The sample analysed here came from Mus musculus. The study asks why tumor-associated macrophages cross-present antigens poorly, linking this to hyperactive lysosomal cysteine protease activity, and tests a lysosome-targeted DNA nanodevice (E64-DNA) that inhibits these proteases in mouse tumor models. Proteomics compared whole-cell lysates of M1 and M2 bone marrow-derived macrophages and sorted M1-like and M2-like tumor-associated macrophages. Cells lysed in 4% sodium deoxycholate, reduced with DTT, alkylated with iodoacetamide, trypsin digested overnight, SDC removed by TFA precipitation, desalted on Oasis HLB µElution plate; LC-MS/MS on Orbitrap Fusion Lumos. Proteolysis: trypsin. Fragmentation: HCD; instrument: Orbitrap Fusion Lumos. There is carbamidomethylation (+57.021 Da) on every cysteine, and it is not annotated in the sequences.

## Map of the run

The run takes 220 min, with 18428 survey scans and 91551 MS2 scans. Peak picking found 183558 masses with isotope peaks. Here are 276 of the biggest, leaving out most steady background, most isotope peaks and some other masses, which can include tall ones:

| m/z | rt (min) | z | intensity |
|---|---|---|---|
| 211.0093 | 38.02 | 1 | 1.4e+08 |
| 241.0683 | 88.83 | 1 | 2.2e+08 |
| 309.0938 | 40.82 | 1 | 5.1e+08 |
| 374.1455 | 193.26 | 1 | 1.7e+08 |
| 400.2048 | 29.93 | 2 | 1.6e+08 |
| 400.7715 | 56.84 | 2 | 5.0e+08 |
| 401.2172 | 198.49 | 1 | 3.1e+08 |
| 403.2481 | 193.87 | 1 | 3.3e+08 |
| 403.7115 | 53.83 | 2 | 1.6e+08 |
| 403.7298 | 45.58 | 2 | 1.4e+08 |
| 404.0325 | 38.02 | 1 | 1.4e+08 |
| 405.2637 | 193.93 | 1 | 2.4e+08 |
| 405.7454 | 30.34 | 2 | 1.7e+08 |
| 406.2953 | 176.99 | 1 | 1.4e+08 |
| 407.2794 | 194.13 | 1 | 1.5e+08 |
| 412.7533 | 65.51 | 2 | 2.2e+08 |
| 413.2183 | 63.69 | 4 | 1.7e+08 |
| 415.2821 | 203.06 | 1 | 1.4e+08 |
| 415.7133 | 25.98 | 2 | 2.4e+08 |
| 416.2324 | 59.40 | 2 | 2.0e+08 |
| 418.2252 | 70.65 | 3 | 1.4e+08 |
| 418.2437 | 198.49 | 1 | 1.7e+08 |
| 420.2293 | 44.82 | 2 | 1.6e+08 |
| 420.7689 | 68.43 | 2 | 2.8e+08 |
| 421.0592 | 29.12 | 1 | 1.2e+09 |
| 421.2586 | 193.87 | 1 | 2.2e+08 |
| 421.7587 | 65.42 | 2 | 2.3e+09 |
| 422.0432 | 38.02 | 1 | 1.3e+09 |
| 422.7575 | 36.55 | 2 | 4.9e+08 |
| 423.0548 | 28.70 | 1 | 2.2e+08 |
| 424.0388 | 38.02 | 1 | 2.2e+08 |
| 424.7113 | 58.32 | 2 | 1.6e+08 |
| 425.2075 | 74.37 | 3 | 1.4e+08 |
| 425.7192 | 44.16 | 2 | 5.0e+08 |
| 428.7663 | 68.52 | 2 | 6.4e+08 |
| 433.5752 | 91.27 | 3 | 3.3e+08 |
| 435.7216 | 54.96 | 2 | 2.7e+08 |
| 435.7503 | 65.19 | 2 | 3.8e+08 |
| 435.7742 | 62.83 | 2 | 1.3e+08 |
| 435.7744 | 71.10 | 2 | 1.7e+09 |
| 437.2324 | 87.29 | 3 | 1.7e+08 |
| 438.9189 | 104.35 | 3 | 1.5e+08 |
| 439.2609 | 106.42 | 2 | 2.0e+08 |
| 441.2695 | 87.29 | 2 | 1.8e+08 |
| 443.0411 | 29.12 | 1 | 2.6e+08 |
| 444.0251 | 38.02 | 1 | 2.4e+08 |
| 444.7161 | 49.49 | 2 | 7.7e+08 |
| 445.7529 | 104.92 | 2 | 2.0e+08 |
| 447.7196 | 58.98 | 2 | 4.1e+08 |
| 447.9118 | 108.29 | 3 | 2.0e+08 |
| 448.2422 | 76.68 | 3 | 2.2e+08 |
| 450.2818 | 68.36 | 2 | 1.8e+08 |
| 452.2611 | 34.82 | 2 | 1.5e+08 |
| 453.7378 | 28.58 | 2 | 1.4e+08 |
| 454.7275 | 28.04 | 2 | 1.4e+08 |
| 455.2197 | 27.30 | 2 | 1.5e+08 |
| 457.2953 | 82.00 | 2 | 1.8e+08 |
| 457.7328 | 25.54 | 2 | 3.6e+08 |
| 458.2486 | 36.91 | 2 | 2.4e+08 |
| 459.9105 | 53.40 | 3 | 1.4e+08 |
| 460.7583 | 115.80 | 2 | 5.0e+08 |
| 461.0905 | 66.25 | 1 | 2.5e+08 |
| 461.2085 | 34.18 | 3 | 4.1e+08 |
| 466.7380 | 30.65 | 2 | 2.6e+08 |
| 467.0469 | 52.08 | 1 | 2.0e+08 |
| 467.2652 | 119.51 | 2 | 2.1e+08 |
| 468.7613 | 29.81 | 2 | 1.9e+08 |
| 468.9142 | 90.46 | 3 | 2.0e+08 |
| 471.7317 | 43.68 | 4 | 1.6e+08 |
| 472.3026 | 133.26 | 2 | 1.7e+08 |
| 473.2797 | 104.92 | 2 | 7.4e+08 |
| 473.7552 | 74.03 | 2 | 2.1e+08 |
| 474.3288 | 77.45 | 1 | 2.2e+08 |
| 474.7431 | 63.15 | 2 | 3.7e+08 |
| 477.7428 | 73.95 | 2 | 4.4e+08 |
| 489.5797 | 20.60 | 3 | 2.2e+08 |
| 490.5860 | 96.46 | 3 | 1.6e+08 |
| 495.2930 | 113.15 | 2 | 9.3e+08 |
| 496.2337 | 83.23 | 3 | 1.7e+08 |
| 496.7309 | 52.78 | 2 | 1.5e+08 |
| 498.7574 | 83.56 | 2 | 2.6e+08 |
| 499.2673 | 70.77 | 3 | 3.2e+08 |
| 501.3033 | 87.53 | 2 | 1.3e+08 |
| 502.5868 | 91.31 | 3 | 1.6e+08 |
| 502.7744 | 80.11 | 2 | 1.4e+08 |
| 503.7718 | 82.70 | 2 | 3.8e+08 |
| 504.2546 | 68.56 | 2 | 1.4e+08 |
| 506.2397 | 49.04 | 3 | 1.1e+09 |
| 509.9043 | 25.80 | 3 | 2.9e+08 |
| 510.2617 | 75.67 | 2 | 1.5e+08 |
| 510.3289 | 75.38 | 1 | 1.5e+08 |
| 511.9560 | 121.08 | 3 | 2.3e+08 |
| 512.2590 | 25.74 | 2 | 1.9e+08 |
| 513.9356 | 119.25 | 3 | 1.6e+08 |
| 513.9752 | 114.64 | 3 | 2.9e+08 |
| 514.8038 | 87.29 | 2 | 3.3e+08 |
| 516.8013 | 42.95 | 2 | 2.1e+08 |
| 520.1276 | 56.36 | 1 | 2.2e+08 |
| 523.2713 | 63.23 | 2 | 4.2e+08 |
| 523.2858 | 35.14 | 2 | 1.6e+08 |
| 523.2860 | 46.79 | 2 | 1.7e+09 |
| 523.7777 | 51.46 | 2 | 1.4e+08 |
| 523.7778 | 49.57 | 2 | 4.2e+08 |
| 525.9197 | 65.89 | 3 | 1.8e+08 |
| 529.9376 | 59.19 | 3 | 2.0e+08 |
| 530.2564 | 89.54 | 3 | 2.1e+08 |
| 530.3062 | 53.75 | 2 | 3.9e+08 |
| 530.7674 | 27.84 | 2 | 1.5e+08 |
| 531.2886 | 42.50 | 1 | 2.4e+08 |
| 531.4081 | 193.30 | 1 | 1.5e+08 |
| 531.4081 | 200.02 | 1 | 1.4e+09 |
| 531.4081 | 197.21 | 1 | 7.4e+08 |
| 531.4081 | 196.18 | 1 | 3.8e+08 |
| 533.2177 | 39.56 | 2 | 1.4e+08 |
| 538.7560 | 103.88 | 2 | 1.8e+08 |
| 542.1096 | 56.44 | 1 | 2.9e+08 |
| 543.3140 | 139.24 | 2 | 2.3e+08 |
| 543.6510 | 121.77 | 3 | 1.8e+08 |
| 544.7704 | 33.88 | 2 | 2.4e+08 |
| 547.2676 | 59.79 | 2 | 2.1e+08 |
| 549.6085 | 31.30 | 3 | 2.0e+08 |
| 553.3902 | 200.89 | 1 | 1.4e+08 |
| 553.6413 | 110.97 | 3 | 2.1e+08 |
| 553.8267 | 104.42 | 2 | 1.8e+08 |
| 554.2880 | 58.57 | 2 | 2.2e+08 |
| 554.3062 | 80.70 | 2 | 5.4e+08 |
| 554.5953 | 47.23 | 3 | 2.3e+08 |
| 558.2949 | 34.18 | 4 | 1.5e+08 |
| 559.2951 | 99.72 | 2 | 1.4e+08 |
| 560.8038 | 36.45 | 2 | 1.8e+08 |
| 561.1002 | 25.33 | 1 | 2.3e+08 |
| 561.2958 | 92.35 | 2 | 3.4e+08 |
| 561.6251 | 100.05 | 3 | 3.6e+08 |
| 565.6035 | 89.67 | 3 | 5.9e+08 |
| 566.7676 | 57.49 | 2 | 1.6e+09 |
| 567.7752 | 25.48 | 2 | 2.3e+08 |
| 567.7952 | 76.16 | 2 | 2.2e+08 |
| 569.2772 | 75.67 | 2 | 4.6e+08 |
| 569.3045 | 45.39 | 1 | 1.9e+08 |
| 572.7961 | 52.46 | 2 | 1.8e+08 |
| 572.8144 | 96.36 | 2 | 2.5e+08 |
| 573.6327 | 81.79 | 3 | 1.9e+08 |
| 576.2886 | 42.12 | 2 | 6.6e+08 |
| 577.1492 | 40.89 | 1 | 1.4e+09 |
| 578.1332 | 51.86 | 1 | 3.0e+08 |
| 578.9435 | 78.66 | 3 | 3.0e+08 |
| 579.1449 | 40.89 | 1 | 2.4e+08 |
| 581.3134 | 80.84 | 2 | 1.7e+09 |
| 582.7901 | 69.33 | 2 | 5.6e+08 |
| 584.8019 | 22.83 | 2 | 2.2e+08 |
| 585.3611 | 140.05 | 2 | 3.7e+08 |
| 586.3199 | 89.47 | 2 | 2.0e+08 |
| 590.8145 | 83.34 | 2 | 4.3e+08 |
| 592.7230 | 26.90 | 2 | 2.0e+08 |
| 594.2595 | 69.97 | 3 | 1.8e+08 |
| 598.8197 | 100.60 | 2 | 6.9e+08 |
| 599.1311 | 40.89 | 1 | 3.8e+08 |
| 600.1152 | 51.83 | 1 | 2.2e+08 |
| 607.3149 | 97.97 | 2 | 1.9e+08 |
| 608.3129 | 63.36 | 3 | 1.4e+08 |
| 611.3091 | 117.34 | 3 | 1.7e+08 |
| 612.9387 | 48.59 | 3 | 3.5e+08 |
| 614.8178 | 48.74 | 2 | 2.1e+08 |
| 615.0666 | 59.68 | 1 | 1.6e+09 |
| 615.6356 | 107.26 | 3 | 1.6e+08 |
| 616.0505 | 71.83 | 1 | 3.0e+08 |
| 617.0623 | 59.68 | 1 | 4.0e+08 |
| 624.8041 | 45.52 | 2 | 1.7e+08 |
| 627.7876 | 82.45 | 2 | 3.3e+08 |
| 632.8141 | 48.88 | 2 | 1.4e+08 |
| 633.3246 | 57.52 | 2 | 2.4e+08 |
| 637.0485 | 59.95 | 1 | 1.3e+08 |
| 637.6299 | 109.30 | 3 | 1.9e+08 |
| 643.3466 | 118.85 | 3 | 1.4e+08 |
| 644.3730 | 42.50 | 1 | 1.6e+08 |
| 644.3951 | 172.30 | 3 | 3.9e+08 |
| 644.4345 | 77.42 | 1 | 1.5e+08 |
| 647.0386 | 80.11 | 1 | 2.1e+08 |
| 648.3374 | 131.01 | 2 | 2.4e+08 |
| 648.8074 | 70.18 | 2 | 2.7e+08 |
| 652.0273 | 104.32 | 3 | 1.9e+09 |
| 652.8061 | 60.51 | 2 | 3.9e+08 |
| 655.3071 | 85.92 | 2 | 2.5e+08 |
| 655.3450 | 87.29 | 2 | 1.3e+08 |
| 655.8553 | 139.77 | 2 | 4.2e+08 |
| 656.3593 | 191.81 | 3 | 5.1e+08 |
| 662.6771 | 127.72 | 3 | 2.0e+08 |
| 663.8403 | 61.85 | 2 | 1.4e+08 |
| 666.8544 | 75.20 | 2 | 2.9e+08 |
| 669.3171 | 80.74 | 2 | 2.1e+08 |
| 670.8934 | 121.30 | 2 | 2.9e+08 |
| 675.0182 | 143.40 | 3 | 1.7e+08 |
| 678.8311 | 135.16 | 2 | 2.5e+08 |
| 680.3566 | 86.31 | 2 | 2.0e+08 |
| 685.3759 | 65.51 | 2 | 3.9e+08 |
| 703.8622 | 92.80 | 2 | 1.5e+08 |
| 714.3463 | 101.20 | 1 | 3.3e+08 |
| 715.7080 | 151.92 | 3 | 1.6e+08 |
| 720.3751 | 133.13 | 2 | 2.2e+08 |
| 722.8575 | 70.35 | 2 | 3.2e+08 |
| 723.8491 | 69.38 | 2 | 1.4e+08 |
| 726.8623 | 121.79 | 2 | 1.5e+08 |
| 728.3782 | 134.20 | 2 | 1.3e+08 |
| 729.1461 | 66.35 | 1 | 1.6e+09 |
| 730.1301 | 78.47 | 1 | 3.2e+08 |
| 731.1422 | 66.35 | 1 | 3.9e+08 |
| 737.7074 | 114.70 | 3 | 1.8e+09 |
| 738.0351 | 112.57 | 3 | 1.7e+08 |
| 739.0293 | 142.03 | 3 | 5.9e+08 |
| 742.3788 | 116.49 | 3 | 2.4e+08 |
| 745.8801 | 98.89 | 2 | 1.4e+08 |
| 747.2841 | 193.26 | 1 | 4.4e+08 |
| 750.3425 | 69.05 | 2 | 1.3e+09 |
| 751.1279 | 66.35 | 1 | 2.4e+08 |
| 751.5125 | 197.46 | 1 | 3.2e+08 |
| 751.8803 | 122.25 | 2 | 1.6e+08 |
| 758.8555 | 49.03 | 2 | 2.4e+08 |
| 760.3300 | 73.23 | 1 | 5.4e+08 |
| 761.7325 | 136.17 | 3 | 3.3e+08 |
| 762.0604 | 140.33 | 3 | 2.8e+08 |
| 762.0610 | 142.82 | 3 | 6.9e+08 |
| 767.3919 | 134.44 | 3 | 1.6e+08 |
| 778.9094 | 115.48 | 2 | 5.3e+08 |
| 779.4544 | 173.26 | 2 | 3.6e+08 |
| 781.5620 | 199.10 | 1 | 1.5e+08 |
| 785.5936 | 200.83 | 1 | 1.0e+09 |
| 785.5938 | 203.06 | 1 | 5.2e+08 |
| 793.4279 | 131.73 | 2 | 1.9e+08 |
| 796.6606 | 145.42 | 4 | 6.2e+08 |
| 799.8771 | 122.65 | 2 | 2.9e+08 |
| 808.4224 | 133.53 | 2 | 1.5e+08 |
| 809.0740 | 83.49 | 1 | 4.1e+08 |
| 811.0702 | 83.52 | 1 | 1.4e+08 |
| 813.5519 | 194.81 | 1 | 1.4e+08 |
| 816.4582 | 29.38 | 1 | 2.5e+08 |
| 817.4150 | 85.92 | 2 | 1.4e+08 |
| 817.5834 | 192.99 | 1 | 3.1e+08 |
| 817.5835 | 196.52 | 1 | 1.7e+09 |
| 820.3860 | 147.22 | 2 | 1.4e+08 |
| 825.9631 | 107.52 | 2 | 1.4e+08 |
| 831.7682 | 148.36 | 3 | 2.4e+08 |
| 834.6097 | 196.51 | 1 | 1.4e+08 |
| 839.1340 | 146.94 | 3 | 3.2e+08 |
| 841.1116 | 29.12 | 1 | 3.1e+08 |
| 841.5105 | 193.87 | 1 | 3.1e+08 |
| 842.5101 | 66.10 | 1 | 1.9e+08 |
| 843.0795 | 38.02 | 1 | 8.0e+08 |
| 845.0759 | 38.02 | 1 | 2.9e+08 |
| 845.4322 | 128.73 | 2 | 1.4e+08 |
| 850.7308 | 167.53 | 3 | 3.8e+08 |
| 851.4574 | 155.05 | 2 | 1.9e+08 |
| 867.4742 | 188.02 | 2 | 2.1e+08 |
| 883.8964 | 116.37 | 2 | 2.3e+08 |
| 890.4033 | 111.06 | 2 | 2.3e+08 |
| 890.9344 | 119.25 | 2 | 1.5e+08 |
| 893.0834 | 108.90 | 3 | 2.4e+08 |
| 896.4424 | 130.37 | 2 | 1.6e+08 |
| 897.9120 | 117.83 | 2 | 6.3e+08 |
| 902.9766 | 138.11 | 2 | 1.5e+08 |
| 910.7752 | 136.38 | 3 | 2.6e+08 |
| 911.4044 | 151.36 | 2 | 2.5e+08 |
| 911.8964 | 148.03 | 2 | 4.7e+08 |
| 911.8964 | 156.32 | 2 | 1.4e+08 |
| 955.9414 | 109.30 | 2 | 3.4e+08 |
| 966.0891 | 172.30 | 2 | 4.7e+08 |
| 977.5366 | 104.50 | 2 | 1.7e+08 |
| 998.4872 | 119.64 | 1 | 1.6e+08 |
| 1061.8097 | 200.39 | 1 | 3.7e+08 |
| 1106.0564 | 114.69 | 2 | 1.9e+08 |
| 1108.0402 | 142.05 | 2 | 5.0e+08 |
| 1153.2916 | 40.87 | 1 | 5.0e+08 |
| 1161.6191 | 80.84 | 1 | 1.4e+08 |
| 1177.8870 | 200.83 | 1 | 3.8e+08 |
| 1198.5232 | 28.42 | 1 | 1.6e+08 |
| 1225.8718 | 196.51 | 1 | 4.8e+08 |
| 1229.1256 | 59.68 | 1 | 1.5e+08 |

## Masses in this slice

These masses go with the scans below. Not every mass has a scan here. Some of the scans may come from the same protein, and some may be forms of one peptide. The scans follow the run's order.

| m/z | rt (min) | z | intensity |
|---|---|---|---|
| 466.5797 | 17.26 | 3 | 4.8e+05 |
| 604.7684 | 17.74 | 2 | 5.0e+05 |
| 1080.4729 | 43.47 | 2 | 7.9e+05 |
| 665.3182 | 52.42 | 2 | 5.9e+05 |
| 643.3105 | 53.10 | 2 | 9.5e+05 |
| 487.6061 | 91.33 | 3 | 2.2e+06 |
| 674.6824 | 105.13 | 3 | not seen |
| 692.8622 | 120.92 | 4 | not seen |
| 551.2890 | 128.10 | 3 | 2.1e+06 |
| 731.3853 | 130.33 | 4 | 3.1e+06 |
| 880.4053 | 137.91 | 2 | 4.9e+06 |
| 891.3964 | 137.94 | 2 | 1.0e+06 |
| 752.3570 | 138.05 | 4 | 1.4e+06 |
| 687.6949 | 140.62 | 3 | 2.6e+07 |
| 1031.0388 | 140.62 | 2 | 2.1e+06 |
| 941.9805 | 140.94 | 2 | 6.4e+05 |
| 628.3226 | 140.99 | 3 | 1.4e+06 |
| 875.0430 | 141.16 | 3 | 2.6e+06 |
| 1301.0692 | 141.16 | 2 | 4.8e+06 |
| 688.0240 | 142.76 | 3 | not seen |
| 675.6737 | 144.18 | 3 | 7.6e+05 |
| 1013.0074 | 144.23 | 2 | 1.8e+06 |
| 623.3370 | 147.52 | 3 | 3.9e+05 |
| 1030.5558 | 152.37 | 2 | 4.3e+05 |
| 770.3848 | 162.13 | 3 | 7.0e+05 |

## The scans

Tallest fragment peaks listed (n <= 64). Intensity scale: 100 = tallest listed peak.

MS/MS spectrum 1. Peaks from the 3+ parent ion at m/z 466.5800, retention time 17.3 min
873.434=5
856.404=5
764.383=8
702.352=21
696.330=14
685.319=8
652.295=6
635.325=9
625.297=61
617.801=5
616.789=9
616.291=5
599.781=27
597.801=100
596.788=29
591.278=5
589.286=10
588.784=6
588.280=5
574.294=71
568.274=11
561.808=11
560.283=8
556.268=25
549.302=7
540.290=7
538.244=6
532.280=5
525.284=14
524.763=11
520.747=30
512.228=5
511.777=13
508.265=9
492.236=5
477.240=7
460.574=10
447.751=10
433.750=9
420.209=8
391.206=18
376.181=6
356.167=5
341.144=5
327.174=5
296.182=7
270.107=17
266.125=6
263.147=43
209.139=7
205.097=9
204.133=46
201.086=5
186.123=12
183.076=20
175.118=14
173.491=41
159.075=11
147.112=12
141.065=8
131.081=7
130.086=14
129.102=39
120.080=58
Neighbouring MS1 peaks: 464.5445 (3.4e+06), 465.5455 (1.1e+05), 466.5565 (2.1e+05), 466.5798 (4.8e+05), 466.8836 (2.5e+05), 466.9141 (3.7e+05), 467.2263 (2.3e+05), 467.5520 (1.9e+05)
Assignments: 129.102: y1-H2O, 130.086: y1-NH3, 147.112: y1, 186.123: y2-H2O, 204.133: y2, 263.147: b4++, 296.182: b2-NH3, 327.174: b5++, 341.144: int PDQ, 376.181: y4, 391.206: b6++, 447.751: b7++, 460.574: parent-H2O+++, 508.265: b4-NH3, 511.777: b8++, 525.284: b4, 540.290: b9++, 589.286: b10-NH3++, 597.801: b10++, 617.801: b11-NH3++, 764.383: b6-NH3, 856.404: y8-NH3, 873.434: y8
First choice: RRPDQQLQGDGK (high, 99%)

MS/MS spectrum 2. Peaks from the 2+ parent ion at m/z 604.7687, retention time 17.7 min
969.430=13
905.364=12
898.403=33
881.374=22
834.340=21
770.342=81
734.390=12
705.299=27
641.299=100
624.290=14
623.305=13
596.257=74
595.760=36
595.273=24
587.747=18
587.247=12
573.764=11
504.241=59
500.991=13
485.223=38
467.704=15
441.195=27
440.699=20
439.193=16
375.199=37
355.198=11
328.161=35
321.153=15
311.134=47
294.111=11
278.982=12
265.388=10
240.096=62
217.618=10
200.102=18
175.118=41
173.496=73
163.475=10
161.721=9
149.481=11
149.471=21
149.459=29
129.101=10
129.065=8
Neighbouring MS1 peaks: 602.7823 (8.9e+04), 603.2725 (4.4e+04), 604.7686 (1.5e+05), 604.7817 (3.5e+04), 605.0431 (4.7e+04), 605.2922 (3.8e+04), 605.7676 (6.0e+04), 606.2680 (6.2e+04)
Assignments: 175.118: y1, 200.102: int QA, 240.096: b2, 294.111: b3-NH3, 311.134: b3, 321.153: y5++, 328.161: int QAQ, 375.199: y3, 439.193: b4, 440.699: y7-H2O++, 441.195: y7-NH3++, 485.223: y8++, 504.241: y4, 595.760: parent-H2O++, 596.257: parent-NH3++, 641.299: y5, 705.299: b6, 770.342: y6, 834.340: b7, 881.374: y7-NH3, 898.403: y7, 905.364: b8, 969.430: y8
First choice: [Gln->pyro-Glu]-QQAQEHEAER (high, 99%)

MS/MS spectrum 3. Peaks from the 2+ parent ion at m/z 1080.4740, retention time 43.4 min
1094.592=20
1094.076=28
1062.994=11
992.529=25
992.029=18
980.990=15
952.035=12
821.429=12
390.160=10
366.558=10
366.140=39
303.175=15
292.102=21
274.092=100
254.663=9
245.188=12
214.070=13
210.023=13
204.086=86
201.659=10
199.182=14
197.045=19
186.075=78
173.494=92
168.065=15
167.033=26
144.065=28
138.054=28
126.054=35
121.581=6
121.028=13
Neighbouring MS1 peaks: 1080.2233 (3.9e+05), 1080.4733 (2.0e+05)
Assignments: none
First choice: no peptide assigned

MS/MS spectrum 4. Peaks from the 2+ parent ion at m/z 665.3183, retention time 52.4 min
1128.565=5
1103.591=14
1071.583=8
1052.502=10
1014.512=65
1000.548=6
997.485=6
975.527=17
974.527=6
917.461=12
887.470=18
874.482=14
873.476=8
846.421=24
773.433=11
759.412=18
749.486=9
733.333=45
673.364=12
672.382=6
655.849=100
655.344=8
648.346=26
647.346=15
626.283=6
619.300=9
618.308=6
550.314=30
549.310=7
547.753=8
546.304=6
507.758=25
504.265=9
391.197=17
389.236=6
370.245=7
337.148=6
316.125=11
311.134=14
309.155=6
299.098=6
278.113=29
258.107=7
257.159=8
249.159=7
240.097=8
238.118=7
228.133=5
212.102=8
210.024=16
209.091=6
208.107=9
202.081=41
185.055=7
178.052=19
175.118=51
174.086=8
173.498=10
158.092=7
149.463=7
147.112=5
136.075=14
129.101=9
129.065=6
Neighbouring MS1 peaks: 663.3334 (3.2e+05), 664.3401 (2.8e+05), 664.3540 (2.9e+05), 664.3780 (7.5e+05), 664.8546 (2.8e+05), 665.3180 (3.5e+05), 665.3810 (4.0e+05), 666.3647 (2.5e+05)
Assignments: 129.101: y1-H2O, 147.112: y1, 174.086: a2, 185.055: b2-NH3, 202.081: b2, 299.098: b3-NH3, 316.125: b3, 389.236: y3, 504.265: y4, 507.758: y9++, 619.300: y5, 733.333: y6, 846.421: y7, 917.461: y8, 997.485: y9-NH3, 1014.512: y9, 1128.565: y10
First choice: NSNPALNDN[Deamidated]LEK (medium, 80%) or NSNPALN[Deamidated]DNLEK (very low, 20%)
These differ only in where the modification sits.

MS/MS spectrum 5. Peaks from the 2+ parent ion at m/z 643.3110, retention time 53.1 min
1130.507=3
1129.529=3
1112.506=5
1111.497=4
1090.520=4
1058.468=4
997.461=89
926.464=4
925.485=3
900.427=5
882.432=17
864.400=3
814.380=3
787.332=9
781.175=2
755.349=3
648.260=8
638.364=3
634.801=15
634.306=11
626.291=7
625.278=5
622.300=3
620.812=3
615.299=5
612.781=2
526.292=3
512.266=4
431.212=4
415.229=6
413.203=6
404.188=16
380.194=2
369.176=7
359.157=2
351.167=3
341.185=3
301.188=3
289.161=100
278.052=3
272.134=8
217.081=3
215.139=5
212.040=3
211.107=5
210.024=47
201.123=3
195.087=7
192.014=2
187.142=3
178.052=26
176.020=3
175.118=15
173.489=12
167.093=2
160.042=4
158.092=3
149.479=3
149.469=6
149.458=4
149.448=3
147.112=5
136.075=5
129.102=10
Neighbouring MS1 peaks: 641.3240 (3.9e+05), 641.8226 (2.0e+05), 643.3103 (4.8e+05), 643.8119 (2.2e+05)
Assignments: 158.092: y1-NH3, 175.118: y1, 187.142: int TL-CO, 211.107: b2, 215.139: int TL, 272.134: y2-NH3, 289.161: y2, 351.167: b4-H2O, 369.176: b4, 404.188: y3, 634.306: parent-H2O++, 634.801: parent-NH3++, 638.364: b6, 648.260: y5, 787.332: y6-NH3, 882.432: b8, 900.427: y7-NH3, 997.461: b9, 1111.497: b10, 1112.506: b10 M+1
First choice: LN[Ammonia-loss]GTLREDDNR (medium, 75%)

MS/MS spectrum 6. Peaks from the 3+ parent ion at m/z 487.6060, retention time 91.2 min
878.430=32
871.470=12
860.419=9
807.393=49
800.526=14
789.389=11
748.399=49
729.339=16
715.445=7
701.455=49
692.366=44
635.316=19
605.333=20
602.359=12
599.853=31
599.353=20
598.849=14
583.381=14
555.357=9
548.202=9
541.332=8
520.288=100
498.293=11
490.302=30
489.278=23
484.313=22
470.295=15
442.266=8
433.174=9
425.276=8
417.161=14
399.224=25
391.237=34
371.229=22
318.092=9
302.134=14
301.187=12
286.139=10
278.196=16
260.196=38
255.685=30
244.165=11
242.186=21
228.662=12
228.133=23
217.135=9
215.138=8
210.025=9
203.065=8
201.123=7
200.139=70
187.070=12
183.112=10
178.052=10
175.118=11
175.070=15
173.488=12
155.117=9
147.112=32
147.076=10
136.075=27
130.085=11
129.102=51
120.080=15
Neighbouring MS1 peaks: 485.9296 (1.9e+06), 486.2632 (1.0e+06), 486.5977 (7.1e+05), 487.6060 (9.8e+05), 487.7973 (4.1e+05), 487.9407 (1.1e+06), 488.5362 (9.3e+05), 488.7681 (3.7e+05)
Assignments: 129.102: y1-H2O, 130.085: y1-NH3, 147.112: y1, 242.186: b2, 260.196: y2, 286.139: int VAD, 302.134: int SDV, 318.092: int DSD, 371.229: b3, 391.237: y3, 399.224: int IVAD, 417.161: int DSDV, 433.174: int SDVM, 470.295: int KEIV, 484.313: b4, 490.302: y4, 583.381: b5, 605.333: y5, 692.366: y6, 789.389: y7-H2O, 807.393: y7, 860.419: y8-H2O, 878.430: y8
First choice: LKEIVADSDVMLK (high, 99%)

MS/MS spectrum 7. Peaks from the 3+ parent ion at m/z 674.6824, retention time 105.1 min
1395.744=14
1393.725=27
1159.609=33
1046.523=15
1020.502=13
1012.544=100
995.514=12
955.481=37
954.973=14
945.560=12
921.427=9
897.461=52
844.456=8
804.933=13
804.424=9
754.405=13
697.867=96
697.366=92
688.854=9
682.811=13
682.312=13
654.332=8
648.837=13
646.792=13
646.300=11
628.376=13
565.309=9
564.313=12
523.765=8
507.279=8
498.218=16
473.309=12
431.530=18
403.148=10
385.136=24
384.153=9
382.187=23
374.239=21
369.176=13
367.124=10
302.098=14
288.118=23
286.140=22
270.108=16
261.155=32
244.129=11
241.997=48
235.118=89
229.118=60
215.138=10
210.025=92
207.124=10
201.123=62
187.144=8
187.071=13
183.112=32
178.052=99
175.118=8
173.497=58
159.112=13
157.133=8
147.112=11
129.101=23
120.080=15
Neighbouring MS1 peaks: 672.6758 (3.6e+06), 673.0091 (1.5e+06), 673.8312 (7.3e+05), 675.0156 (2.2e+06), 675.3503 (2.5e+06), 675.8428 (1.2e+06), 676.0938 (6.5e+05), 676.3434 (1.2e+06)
Assignments: 120.080: immonium F, 129.101: y1-H2O, 147.112: y1, 201.123: a2, 229.118: b2, 244.129: y2-NH3, 261.155: y2, 270.108: int GET-H2O, 286.140: b3, 288.118: int GET, 302.098: int DGE, 374.239: y3, 382.187: int PHF, 403.148: int DGET, 473.309: y4, 498.218: b5-H2O, 648.837: y11++, 688.854: y12-NH3++, 697.366: y12++, 697.867: y12++ M+1, 804.424: y14++, 804.933: y14++ M+1, 844.456: y7, 897.461: y16++, 954.973: y17++, 995.514: y9-NH3, 1012.544: y9, 1159.609: y10, 1393.725: y12
First choice: LDGETIPHFPANQEVLNK (high, 99%)

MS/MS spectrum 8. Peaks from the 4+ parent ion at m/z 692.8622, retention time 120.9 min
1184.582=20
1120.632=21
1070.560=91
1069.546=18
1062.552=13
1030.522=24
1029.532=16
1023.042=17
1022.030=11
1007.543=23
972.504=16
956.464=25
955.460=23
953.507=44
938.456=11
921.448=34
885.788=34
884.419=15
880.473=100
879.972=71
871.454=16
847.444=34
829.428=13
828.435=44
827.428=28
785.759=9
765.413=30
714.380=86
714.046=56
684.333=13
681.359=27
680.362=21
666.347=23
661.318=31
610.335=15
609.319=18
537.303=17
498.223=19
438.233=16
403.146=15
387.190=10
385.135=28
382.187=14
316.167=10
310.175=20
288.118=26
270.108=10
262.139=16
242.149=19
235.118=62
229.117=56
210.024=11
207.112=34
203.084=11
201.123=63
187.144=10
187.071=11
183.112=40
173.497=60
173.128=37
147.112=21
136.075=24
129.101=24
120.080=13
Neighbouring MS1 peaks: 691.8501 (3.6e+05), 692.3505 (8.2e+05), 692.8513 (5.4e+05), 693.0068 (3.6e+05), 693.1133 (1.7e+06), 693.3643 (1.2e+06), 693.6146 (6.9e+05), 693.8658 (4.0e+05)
Against scan 7, the neutral mass is about 746.39 Da heavier. Shared peaks include scan 7's b2 and y1. Moved by the same mass, divided by the ion's charge: scan 7's y2 to 1007.543 (y8 here), y3 to 1120.632 (y9 here), y11++ to 1022.030 (y17++ here), y12++ to 1070.560 (y18++ here).
Assignments: 120.080: immonium F, 129.101: y1-H2O, 136.075: immonium Y, 147.112: y1, 187.071: int GE, 201.123: a2, 229.117: b2, 235.118: int PH, 270.108: int GET-H2O, 288.118: int GET, 310.175: y2, 316.167: int FPA, 382.187: int PHF, 403.146: int DGET, 438.233: y3, 498.223: b5-H2O, 537.303: y4, 666.347: y5, 714.046: y18+++, 714.380: y18+++ M+1, 765.413: y6, 828.435: y21+++, 847.444: y22+++, 871.454: y15-NH3++, 879.972: y15++, 880.473: y15++ M+1, 885.788: y23+++, 938.456: b17++, 953.507: y16++, 1007.543: y8, 1022.030: y17++, 1070.560: y18++, 1120.632: y9
First choice: LDGETIPHFPANQEVLNKVEVQYK (high, 99%)

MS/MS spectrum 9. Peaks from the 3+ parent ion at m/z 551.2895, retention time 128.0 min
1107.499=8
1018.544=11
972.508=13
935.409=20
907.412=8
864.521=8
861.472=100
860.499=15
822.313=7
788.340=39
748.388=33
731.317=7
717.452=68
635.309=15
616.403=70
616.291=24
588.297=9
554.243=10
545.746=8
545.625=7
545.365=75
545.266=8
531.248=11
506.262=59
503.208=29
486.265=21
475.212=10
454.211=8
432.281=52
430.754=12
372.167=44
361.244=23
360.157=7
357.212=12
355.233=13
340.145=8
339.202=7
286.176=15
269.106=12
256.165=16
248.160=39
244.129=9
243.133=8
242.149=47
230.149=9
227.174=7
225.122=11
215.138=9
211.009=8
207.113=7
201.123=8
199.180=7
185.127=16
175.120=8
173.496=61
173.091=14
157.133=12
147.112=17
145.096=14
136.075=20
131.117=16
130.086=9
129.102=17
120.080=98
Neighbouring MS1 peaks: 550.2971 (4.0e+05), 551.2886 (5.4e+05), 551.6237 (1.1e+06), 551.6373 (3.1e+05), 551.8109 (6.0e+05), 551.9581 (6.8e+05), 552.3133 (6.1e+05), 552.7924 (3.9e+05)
Assignments: 120.080: immonium F, 129.102: y1-H2O, 130.086: y1-NH3, 136.075: immonium Y, 145.096: int TA-CO, 147.112: y1, 157.133: int AL-CO, 173.091: int TA, 185.127: int AL, 207.113: a2, 215.138: int LT, 230.149: y2-H2O, 248.160: y2, 256.165: int ALA, 269.106: int HM, 286.176: int TAL, 340.145: int AHM, 357.212: int TALA, 360.157: int MIN[Deamidated], 361.244: y3, 372.167: b3, 432.281: y4, 475.212: a4, 503.208: b4, 545.365: y5, 588.297: a5, 616.291: b5, 616.403: y6, 717.452: y7, 731.317: b6, 788.340: b7, 864.521: y8, 907.412: a8, 935.409: b8, 1107.499: b10
First choice: YAHMIN[Deamidated]GFTALALTK (high, 99%)

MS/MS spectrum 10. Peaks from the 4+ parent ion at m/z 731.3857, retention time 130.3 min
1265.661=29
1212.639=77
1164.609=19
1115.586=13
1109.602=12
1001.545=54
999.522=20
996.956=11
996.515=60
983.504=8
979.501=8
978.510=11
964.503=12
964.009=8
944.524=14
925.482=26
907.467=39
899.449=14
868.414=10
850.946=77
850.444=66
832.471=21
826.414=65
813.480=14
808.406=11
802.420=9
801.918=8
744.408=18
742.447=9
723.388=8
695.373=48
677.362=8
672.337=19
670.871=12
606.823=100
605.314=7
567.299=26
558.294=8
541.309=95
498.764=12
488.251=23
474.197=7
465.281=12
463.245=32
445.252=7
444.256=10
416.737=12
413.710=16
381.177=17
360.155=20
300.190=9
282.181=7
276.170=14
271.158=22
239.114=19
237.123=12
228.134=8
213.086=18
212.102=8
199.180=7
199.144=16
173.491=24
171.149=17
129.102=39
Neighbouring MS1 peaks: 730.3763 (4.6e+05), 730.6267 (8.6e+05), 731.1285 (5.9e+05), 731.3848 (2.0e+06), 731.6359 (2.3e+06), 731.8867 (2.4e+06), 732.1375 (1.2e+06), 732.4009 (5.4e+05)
Assignments: 212.102: int NP, 213.086: int PD, 228.134: int LN, 239.114: b2, 271.158: y5++, 276.170: y2, 360.155: int PDF, 381.177: int PPAD, 413.710: b7++, 416.737: y7++, 444.256: y4, 463.245: b8++, 465.281: b4, 474.197: int NPDF, 488.251: int PDFK, 498.764: b9++, 541.309: y5, 558.294: y10++, 567.299: y15+++, 605.314: y16+++, 606.823: y11++, 670.871: y12++, 672.337: int PPADYK, 677.362: b6-H2O, 695.373: b6, 744.408: y13++, 801.918: y14++, 802.420: y14++ M+1, 808.406: b7-H2O, 826.414: b7, 832.471: y7, 850.444: y15++, 850.946: y15++ M+1, 907.467: y16++, 925.482: b8, 964.009: y17++, 964.503: y17++ M+1, 978.510: b9-H2O, 996.515: b9, 999.522: y18++, 1109.602: b10, 1115.586: y10, 1212.639: y11
First choice: HTLITEMVALNPDFKPPADYKPPATR (high, 99%)

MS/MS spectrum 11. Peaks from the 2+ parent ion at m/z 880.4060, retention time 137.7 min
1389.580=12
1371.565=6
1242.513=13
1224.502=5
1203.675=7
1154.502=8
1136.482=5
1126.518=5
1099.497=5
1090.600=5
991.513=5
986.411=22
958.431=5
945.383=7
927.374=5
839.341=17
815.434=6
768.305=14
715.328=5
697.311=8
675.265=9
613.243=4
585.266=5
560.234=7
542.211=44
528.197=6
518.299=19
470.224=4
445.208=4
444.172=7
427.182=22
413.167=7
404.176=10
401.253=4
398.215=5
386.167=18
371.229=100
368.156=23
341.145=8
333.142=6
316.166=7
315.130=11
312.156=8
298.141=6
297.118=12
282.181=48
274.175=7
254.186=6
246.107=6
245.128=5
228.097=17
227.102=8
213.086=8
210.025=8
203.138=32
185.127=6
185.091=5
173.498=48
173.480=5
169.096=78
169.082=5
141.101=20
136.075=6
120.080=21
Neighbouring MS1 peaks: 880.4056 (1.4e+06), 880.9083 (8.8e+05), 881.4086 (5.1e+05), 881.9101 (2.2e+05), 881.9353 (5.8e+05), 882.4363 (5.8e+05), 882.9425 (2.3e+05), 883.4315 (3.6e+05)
Assignments: 120.080: immonium F, 185.127: y2-H2O, 203.138: y2, 228.097: b3-H2O, 246.107: b3, 274.175: y3, 282.181: int PAL, 298.141: int PEA, 312.156: int PDV, 315.130: b4-H2O, 316.166: int AFP, 333.142: b4, 371.229: y4, 386.167: b5-H2O, 404.176: b5, 413.167: int DPEA, 427.182: int PDVD, 445.208: int PEAF, 518.299: y5, 542.211: int PDVDD, 697.311: b8-H2O, 715.328: b8, 815.434: y8, 927.374: b10-H2O, 945.383: b10, 1224.502: b13-H2O, 1242.513: b13, 1371.565: b14-H2O, 1389.580: b14
First choice: SSASAPDVDDPEAFPALA (high, 99%)

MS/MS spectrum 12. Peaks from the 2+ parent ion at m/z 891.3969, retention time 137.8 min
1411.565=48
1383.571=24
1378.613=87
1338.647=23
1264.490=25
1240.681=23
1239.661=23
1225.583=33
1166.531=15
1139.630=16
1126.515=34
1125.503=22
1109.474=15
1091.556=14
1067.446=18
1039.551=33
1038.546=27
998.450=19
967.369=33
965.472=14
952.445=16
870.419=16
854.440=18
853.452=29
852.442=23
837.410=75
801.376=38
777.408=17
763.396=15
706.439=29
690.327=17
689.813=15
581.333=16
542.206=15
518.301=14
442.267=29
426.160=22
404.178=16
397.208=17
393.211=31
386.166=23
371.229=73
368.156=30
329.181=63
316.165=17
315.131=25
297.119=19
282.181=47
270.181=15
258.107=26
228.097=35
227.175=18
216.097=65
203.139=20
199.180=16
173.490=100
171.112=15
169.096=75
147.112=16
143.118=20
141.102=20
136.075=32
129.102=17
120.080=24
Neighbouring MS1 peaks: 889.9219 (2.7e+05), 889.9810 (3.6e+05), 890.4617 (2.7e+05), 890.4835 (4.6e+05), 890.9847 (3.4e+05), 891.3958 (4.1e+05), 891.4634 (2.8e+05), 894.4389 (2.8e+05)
Assignments: 120.080: immonium F, 203.139: y2, 228.097: b3-H2O, 282.181: int PAL, 315.131: b4-H2O, 316.165: int AFP, 371.229: y4, 386.166: b5-H2O, 404.178: b5, 518.301: y5, 542.206: int PDVDD, 837.410: y8, 952.445: y9, 1166.531: y11, 1264.490: b13, 1378.613: y13, 1383.571: a14, 1411.565: b14
First choice: SSASAPDVDDPEAFPALA, carrying a sodium ion in place of a proton (+21.982 Da) at an undetermined site (low, 40%)

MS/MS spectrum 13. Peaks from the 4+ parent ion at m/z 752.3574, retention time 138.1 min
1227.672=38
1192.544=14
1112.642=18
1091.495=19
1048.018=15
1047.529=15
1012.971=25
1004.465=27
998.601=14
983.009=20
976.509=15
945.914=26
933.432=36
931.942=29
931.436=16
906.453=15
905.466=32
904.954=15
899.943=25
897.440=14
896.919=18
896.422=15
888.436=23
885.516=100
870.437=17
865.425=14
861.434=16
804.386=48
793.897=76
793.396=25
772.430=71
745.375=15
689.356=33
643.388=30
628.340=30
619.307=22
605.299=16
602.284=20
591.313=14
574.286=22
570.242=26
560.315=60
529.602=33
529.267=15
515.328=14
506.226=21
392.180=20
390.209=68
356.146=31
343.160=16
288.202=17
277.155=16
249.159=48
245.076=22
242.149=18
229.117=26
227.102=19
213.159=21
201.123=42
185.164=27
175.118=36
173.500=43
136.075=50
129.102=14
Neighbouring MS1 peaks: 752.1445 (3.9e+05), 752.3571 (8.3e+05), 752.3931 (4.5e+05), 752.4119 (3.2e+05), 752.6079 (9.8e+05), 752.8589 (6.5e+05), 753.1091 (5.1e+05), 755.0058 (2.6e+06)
Assignments: 136.075: immonium Y, 175.118: y1, 185.164: a2, 213.159: b2, 343.160: int LDN, 356.146: int PEE, 390.209: y3, 506.226: int LDNY, 560.315: y5, 570.242: int PEEVD, 605.299: b5, 689.356: y6, 804.386: y7, 906.453: b8, 933.432: y8, 945.914: y17++, 1004.465: y9, 1091.495: y10, 1192.544: y11
First choice: VLDNYLTSPLPEEVDETSAEDEGISQR (high, 99%)

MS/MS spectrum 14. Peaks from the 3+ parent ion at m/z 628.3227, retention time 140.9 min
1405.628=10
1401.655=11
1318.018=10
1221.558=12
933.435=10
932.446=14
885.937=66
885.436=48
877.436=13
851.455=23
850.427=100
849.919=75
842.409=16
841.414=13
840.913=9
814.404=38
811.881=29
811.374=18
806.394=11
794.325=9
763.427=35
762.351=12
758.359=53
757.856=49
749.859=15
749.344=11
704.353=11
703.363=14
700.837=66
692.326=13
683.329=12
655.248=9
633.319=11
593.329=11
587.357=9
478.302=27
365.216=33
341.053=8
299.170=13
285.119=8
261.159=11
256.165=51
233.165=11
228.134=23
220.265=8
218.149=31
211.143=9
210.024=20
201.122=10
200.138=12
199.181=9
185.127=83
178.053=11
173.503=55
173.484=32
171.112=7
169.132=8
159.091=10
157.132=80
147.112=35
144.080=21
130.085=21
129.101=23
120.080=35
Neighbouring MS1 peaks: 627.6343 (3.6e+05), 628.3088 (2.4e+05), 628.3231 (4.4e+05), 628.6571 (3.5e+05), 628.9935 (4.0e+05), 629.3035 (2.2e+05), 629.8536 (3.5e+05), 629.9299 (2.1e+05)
Assignments: 120.080: immonium F, 129.101: y1-H2O, 130.085: y1-NH3, 147.112: y1, 157.132: a2, 171.112: int GL, 185.127: b2, 200.138: y2-H2O, 201.122: y2-NH3, 218.149: y2, 228.134: int LN, 233.165: int IF-CO, 256.165: b3, 261.159: int IF, 299.170: int ALN, 365.216: y3, 478.302: y4, 593.329: y5, 692.326: y13-NH3++, 700.837: y13++, 749.344: y14-NH3++, 757.856: y14++, 758.359: y14++ M+1, 763.427: y7, 814.404: y15++, 840.913: y16-H2O++, 841.414: y16-NH3++, 849.919: y16++, 850.427: y16++ M+1, 885.436: y17++, 885.937: y17++ M+1, 932.446: b9
First choice: LAALNPESNTSGLDIFAK and a sodium ion in place of a proton (+21.982 Da), position not fixed by the fragments (fairly high, 90%)

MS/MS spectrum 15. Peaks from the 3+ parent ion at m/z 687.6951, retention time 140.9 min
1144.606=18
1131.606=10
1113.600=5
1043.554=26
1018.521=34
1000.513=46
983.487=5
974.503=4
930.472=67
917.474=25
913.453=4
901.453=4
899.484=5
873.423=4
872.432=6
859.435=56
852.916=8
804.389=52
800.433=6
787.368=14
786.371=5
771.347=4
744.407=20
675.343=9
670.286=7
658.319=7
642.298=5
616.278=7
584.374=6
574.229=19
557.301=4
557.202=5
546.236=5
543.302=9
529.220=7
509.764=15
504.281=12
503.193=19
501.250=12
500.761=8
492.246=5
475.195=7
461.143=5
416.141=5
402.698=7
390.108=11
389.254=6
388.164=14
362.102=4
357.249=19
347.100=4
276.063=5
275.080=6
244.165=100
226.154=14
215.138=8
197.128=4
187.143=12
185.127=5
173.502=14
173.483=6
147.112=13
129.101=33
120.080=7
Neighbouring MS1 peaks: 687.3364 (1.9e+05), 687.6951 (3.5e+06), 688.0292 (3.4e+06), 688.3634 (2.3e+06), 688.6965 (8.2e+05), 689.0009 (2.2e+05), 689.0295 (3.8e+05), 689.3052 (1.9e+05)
Assignments: 120.080: immonium F, 129.101: y1-H2O, 147.112: y1, 185.127: int LA, 187.143: int LT-CO, 197.128: int LT-H2O, 215.138: int LT, 226.154: y2-H2O, 244.165: y2, 275.080: int CN, 276.063: int DC, 347.100: int ADC, 357.249: y3, 388.164: int CNL, 389.254: b3, 390.108: int DCN, 402.698: b7++, 416.141: int DGNE, 461.143: int ADCN, 500.761: b9-H2O++, 501.250: b9-NH3++, 503.193: int DCNL, 504.281: b4, 509.764: b9++, 557.301: b10-H2O++, 584.374: y5, 658.319: b6-NH3, 675.343: b6, 744.407: y6, 786.371: b7-H2O, 787.368: b7-NH3, 804.389: b7, 852.916: b15++, 859.435: y7, 913.453: y8-NH3, 917.474: b8, 930.472: y8, 1000.513: b9-H2O, 1018.521: b9, 1043.554: y9, 1113.600: b10-H2O, 1131.606: b10, 1144.606: y10
First choice: KFLDGNELTLADCNLLPK (high, 99%)

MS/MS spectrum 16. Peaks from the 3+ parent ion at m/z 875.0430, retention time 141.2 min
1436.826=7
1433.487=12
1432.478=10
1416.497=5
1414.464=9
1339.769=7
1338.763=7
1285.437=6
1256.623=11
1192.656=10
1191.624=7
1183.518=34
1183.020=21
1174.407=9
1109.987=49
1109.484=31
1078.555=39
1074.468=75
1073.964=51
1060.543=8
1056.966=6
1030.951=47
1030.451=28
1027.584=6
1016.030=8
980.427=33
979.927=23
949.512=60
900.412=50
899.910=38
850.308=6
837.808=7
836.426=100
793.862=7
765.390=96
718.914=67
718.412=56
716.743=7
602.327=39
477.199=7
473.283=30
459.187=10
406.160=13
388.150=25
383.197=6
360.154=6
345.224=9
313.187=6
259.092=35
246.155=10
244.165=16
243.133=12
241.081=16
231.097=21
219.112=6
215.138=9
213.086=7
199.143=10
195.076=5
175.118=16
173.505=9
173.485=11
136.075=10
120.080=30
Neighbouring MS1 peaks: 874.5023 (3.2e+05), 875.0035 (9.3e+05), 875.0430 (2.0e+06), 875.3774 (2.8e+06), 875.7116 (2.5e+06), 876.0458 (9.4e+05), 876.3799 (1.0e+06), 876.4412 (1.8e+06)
Assignments: 120.080: immonium F, 136.075: immonium Y, 175.118: y1, 213.086: int PD, 215.138: int EI-CO, 219.112: int FA, 231.097: a2, 241.081: b2-H2O, 243.133: int EI, 246.155: y2, 259.092: b2, 345.224: y3, 383.197: y6++, 388.150: b3-H2O, 406.160: b3, 459.187: b4-H2O, 473.283: y4, 477.199: b4, 602.327: y5, 765.390: y6, 793.862: y13++, 836.426: y7, 899.910: y15++, 900.412: y15++ M+1, 949.512: y8, 979.927: y16++, 980.427: y16++ M+1, 1030.451: y17++, 1030.951: y17++ M+1, 1060.543: y9-H2O, 1073.964: y18++, 1074.468: y18++ M+1, 1078.555: y9, 1109.484: y19++, 1109.987: y19++ M+1, 1183.020: y20++, 1183.518: y20++ M+1, 1191.624: y10, 1285.437: b11-H2O, 1414.464: b12-H2O, 1432.478: b12, 1433.487: b12 M+1
First choice: EEFASTCPDDEEIELAYEQVAR plus a sodium ion in place of a proton (+21.982 Da), site not determined (fairly high, 90%)

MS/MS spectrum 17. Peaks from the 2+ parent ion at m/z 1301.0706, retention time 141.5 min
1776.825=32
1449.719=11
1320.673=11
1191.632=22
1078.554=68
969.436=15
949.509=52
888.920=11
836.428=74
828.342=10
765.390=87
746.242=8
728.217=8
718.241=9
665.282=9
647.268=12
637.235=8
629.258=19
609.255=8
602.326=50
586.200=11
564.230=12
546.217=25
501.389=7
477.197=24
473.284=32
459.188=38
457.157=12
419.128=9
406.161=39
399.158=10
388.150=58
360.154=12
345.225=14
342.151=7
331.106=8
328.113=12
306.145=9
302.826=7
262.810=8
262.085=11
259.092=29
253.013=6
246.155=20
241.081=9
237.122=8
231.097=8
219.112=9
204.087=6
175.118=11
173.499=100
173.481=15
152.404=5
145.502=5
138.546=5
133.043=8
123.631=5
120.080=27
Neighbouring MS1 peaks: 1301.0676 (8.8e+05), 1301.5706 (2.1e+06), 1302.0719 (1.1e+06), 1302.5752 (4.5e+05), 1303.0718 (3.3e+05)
Against scan 16, this peptide measures about 21.98 Da lighter. Shared peaks include that scan's y3, y4, y5, y6, y7, y8, y9 and y10. Moved by the same mass, divided by the ion's charge: that scan's y15++ to 888.920.
Assignments: 120.080: immonium F, 133.043: immonium C(cam), 175.118: y1, 219.112: int FA, 231.097: a2, 241.081: b2-H2O, 246.155: y2, 259.092: b2, 262.085: int TC, 306.145: int FAS, 328.113: int PDD, 345.225: y3, 388.150: b3-H2O, 406.161: b3, 457.157: int PDDE, 459.188: b4-H2O, 473.284: y4, 477.197: b4, 546.217: b5-H2O, 564.230: b5, 586.200: int PDDEE, 602.326: y5, 647.268: b6-H2O, 665.282: b6, 765.390: y6, 836.428: y7, 888.920: y15++, 949.509: y8, 1078.554: y9, 1191.632: y10, 1320.673: y11, 1449.719: y12, 1776.825: y15
First choice: EEFASTCPDDEEIELAYEQVAR (high, 99%)

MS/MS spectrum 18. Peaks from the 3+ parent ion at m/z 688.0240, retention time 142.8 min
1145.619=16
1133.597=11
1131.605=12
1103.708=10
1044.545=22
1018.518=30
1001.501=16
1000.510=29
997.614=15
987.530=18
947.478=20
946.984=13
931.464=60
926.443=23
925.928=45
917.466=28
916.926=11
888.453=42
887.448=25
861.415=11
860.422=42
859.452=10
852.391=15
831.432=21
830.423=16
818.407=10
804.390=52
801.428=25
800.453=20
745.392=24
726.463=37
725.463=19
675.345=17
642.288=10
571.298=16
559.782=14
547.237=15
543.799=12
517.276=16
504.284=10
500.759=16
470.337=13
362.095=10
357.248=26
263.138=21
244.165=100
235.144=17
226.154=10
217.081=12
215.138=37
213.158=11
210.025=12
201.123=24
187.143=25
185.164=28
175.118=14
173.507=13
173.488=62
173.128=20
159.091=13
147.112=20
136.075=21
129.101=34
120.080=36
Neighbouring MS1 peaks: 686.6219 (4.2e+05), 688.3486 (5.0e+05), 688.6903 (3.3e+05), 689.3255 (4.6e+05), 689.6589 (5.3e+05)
Against scan 15, the neutral mass is about 0.99 Da heavier. The peaks in common include that scan's b6, b7, b8, b9, b10, y1, y2 and y3. Moved by the same mass: scan 15's y6 to 745.392, y7 to 860.422, y8 to 931.464, y9 to 1044.545.
Assignments: 120.080: immonium F, 129.101: y1-H2O, 147.112: y1, 226.154: y2-H2O, 244.165: y2, 357.248: y3, 470.337: y4, 500.759: b9-H2O++, 504.284: b4, 675.345: b6, 745.392: y6, 804.390: b7, 860.422: y7, 917.466: b8, 931.464: y8, 1000.510: b9-H2O, 1001.501: b9-NH3, 1018.518: b9, 1044.545: y9, 1131.605: b10
First choice: KFLDGNELTLADCN[Deamidated]LLPK (high, 99%)

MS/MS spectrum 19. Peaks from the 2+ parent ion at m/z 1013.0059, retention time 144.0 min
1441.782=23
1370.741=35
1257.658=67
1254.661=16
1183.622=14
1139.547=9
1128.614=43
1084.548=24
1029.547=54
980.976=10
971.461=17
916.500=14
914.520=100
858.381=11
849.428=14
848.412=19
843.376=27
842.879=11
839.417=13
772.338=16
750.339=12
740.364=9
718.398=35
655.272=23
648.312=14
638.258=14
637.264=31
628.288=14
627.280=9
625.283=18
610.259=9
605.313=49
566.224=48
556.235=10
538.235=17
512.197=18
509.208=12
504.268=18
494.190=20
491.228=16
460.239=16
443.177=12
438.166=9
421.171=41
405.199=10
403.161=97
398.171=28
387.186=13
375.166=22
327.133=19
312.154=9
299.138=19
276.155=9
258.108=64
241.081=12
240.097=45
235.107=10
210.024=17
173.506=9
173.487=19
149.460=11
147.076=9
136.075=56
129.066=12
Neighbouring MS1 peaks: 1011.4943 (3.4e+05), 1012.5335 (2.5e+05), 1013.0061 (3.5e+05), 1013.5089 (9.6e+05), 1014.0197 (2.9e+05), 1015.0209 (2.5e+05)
Assignments: 136.075: immonium Y, 235.107: int YA, 240.097: b2-H2O, 241.081: b2-NH3, 258.108: b2, 276.155: y2, 299.138: int YY-CO, 312.154: int VDP, 327.133: int YY, 387.186: y3-H2O, 398.171: int YYA, 403.161: b3-H2O, 405.199: y3, 421.171: b3, 504.268: y4, 566.224: b4-H2O, 605.313: y5, 627.280: a5, 637.264: b5-H2O, 655.272: b5, 718.398: y6, 750.339: b6-H2O, 914.520: y8, 1029.547: y9, 1128.614: y10, 1257.658: y11, 1370.741: y12, 1441.782: y13
First choice: EQYYAIEVDPVLTVEEK (high, 99%)

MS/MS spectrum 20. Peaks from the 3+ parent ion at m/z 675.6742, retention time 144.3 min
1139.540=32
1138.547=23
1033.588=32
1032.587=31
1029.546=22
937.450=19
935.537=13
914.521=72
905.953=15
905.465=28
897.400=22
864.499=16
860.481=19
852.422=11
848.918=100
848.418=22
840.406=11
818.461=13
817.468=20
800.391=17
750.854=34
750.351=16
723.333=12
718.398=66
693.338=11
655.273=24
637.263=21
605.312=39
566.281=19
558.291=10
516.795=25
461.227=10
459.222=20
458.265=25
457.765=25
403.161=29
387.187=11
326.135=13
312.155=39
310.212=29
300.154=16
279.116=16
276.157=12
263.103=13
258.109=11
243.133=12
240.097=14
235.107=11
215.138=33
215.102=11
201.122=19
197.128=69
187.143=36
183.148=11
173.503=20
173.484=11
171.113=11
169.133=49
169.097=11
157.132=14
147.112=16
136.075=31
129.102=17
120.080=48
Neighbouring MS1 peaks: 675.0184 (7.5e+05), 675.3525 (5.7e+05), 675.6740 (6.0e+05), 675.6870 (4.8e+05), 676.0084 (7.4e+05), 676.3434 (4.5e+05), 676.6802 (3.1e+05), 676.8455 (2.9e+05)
The same neutral mass as scan 19, at another charge and at about the same time. The peaks in common include scan 19's b2, b5, y2, y5, y6, y8 and y9.
Assignments: 129.102: y1-H2O, 136.075: immonium Y, 147.112: y1, 240.097: b2-H2O, 258.109: b2, 276.157: y2, 310.212: int PVL, 312.155: int VDP, 387.187: y3-H2O, 403.161: b3-H2O, 457.765: y8++, 458.265: y8++ M+1, 605.312: y5, 637.263: b5-H2O, 655.273: b5, 718.398: y6, 750.351: b6-H2O, 817.468: y7, 897.400: b7, 914.521: y8, 1029.546: y9
First choice: EQYYAIEVDPVLTVEEK (high, 99%)

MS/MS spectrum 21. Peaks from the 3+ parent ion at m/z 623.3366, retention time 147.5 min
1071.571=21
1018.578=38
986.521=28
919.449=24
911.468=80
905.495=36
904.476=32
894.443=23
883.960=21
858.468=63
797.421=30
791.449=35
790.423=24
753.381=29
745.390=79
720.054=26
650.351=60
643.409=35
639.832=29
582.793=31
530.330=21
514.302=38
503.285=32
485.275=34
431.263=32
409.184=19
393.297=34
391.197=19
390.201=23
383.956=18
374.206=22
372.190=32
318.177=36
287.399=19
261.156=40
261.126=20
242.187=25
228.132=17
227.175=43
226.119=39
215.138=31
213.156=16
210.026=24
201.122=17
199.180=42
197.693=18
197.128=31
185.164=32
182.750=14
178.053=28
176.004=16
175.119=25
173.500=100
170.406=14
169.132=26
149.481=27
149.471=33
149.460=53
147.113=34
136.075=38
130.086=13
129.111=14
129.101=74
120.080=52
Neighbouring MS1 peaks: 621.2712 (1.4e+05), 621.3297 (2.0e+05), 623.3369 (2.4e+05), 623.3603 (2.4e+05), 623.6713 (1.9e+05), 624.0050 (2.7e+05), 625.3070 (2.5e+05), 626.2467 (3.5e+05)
Assignments: 120.080: immonium F, 129.101: y1-H2O, 130.086: y1-NH3, 136.075: immonium Y, 147.113: y1, 242.187: b2, 261.156: y2, 372.190: y3-H2O, 374.206: int PYL, 390.201: y3, 485.275: b4, 503.285: y4, 650.351: y5, 745.390: b6, 797.421: y6, 858.468: b7, 894.443: y7-NH3, 911.468: y7, 1071.571: b9
First choice: LKQDPYLVNFFLENK (high, 99%)

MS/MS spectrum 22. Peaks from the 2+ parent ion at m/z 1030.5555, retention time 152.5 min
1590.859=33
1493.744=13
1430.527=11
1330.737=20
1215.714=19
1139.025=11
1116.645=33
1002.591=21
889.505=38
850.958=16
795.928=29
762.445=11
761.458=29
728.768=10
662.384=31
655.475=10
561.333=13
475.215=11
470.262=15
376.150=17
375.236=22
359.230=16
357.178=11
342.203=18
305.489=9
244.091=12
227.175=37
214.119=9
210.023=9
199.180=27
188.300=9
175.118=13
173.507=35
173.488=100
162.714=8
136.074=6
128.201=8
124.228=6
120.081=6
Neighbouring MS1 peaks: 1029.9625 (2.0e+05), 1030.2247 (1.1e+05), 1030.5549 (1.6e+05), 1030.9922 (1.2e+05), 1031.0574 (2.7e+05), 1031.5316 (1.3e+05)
Assignments: 136.074: immonium Y, 175.118: y1, 199.180: a2, 214.119: int VN, 227.175: b2, 244.091: int DQ, 342.203: b3, 357.178: int LDQ, 375.236: y3, 376.150: int PYD, 470.262: b4, 561.333: y5, 662.384: y6, 761.458: y7, 795.928: y14++, 850.958: y15-H2O++, 889.505: y8, 1002.591: y9, 1116.645: y10, 1215.714: y11, 1330.737: y12, 1590.859: y14
First choice: ILDQPYDVNLQVTSVLSR (high, 99%)

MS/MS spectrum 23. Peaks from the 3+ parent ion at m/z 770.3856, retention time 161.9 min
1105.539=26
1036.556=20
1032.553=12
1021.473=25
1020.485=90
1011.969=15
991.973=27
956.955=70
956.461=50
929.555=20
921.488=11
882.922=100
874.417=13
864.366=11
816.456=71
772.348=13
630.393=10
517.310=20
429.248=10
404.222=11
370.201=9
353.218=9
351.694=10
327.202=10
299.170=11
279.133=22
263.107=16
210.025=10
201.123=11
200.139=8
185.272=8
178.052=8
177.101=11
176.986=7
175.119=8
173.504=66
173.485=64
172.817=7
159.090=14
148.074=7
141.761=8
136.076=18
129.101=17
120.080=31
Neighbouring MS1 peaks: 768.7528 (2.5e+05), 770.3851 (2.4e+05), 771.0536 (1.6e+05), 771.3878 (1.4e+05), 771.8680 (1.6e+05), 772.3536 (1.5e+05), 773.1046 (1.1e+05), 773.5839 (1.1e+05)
Assignments: 120.080: immonium F, 129.101: a2, 175.119: y1, 299.170: int GIGA, 327.202: b4, 404.222: y3, 517.310: y4, 630.393: y5, 816.456: y7, 882.922: y15++, 956.461: y16++, 956.955: y16++ M+1, 991.973: y17++, 1011.969: y18-NH3++, 1020.485: y18++, 1105.539: y20++
First choice: VGIGAFPTEQDNEIGELLQTR with a sodium ion in place of a proton (+21.982 Da); the site is not settled (fairly high, 90%)

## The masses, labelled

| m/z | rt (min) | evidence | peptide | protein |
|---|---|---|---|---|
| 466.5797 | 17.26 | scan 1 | RRPDQQLQGDGK | Serbp1 |
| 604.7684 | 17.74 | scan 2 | [Gln->pyro-Glu]-QQAQEHEAER | Rabep2 |
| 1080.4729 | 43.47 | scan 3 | unlabelled | - |
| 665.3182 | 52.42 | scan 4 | NSNPALNDN[Deamidated]LEK (site uncertain) | Clic1 |
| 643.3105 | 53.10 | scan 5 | LN[Ammonia-loss]GTLREDDNR (uncertain) | Sf1, if the peptide is right |
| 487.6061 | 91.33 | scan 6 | LKEIVADSDVMLK | Nt5c3a |
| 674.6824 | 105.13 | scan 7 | LDGETIPHFPANQEVLNK | Adss2 |
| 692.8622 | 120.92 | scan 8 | LDGETIPHFPANQEVLNKVEVQYK | Adss2 |
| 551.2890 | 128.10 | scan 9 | YAHMIN[Deamidated]GFTALALTK | Adss2 |
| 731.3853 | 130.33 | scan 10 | HTLITEMVALNPDFKPPADYKPPATR | Sf1 |
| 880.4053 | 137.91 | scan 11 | SSASAPDVDDPEAFPALA | Serbp1 |
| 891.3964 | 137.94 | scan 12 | SSASAPDVDDPEAFPALA with a sodium ion in place of a proton (+21.982 Da) (unlocalised) (only a guess) | Serbp1, if the peptide is right |
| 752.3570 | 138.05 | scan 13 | VLDNYLTSPLPEEVDETSAEDEGISQR | Clic1 |
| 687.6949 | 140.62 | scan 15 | KFLDGNELTLADCNLLPK | Clic1 |
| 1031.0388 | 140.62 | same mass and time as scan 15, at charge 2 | KFLDGNELTLADCNLLPK | Clic1 |
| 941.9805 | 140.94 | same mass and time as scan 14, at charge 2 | LAALNPESNTSGLDIFAK plus a sodium ion in place of a proton (+21.982 Da), site not determined | Clic1 |
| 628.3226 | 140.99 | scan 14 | LAALNPESNTSGLDIFAK and a sodium ion in place of a proton (+21.982 Da), position not fixed by the fragments | Clic1 |
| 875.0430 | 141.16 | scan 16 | EEFASTCPDDEEIELAYEQVAR and a sodium ion in place of a proton (+21.982 Da), position not fixed by the fragments | Clic1 |
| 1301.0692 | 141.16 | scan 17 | EEFASTCPDDEEIELAYEQVAR | Clic1 |
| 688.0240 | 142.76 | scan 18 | KFLDGNELTLADCN[Deamidated]LLPK | Clic1 |
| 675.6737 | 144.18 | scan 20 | EQYYAIEVDPVLTVEEK | Nt5c3a |
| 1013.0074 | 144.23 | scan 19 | EQYYAIEVDPVLTVEEK | Nt5c3a |
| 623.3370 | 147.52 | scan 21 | LKQDPYLVNFFLENK | Fhip2a |
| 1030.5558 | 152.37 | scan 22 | ILDQPYDVNLQVTSVLSR | Fhip2a |
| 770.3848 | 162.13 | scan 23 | VGIGAFPTEQDNEIGELLQTR with a sodium ion in place of a proton (+21.982 Da); the site is not settled | Adss2 |

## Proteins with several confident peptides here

- Scans 1 and 11: 2 peptides of SERPINE1 mRNA-binding protein 1 (Serbp1, Q9CY58). These scans cover residues 111-122 and 390-407 of its 407 residues. Scan 12 may belong here too.
- Scans 4, 13, 14, 15, 16, 17 and 18: 5 peptides of Chloride intracellular channel protein 1 (Clic1, Q9Z1Q5). These scans cover residues 96-113, 120-131, 139-183 and 217-238 of its 241 residues.
- Scans 6, 19 and 20: 2 peptides of Cytosolic 5'-nucleotidase 3A (Nt5c3a, Q9D020). These scans cover residues 124-140 and 165-177 of its 331 residues.
- Scans 7, 8, 9 and 23: 4 peptides of Adenylosuccinate synthetase isozyme 2 (Adss2, P46664). These scans cover residues 304-324, 348-362 and 380-403 of its 456 residues.
- Scans 21 and 22: 2 peptides of FHF complex subunit HOOK interacting protein 2A (Fhip2a, Q8CDM8). These scans cover residues 162-176 and 645-662 of its 764 residues.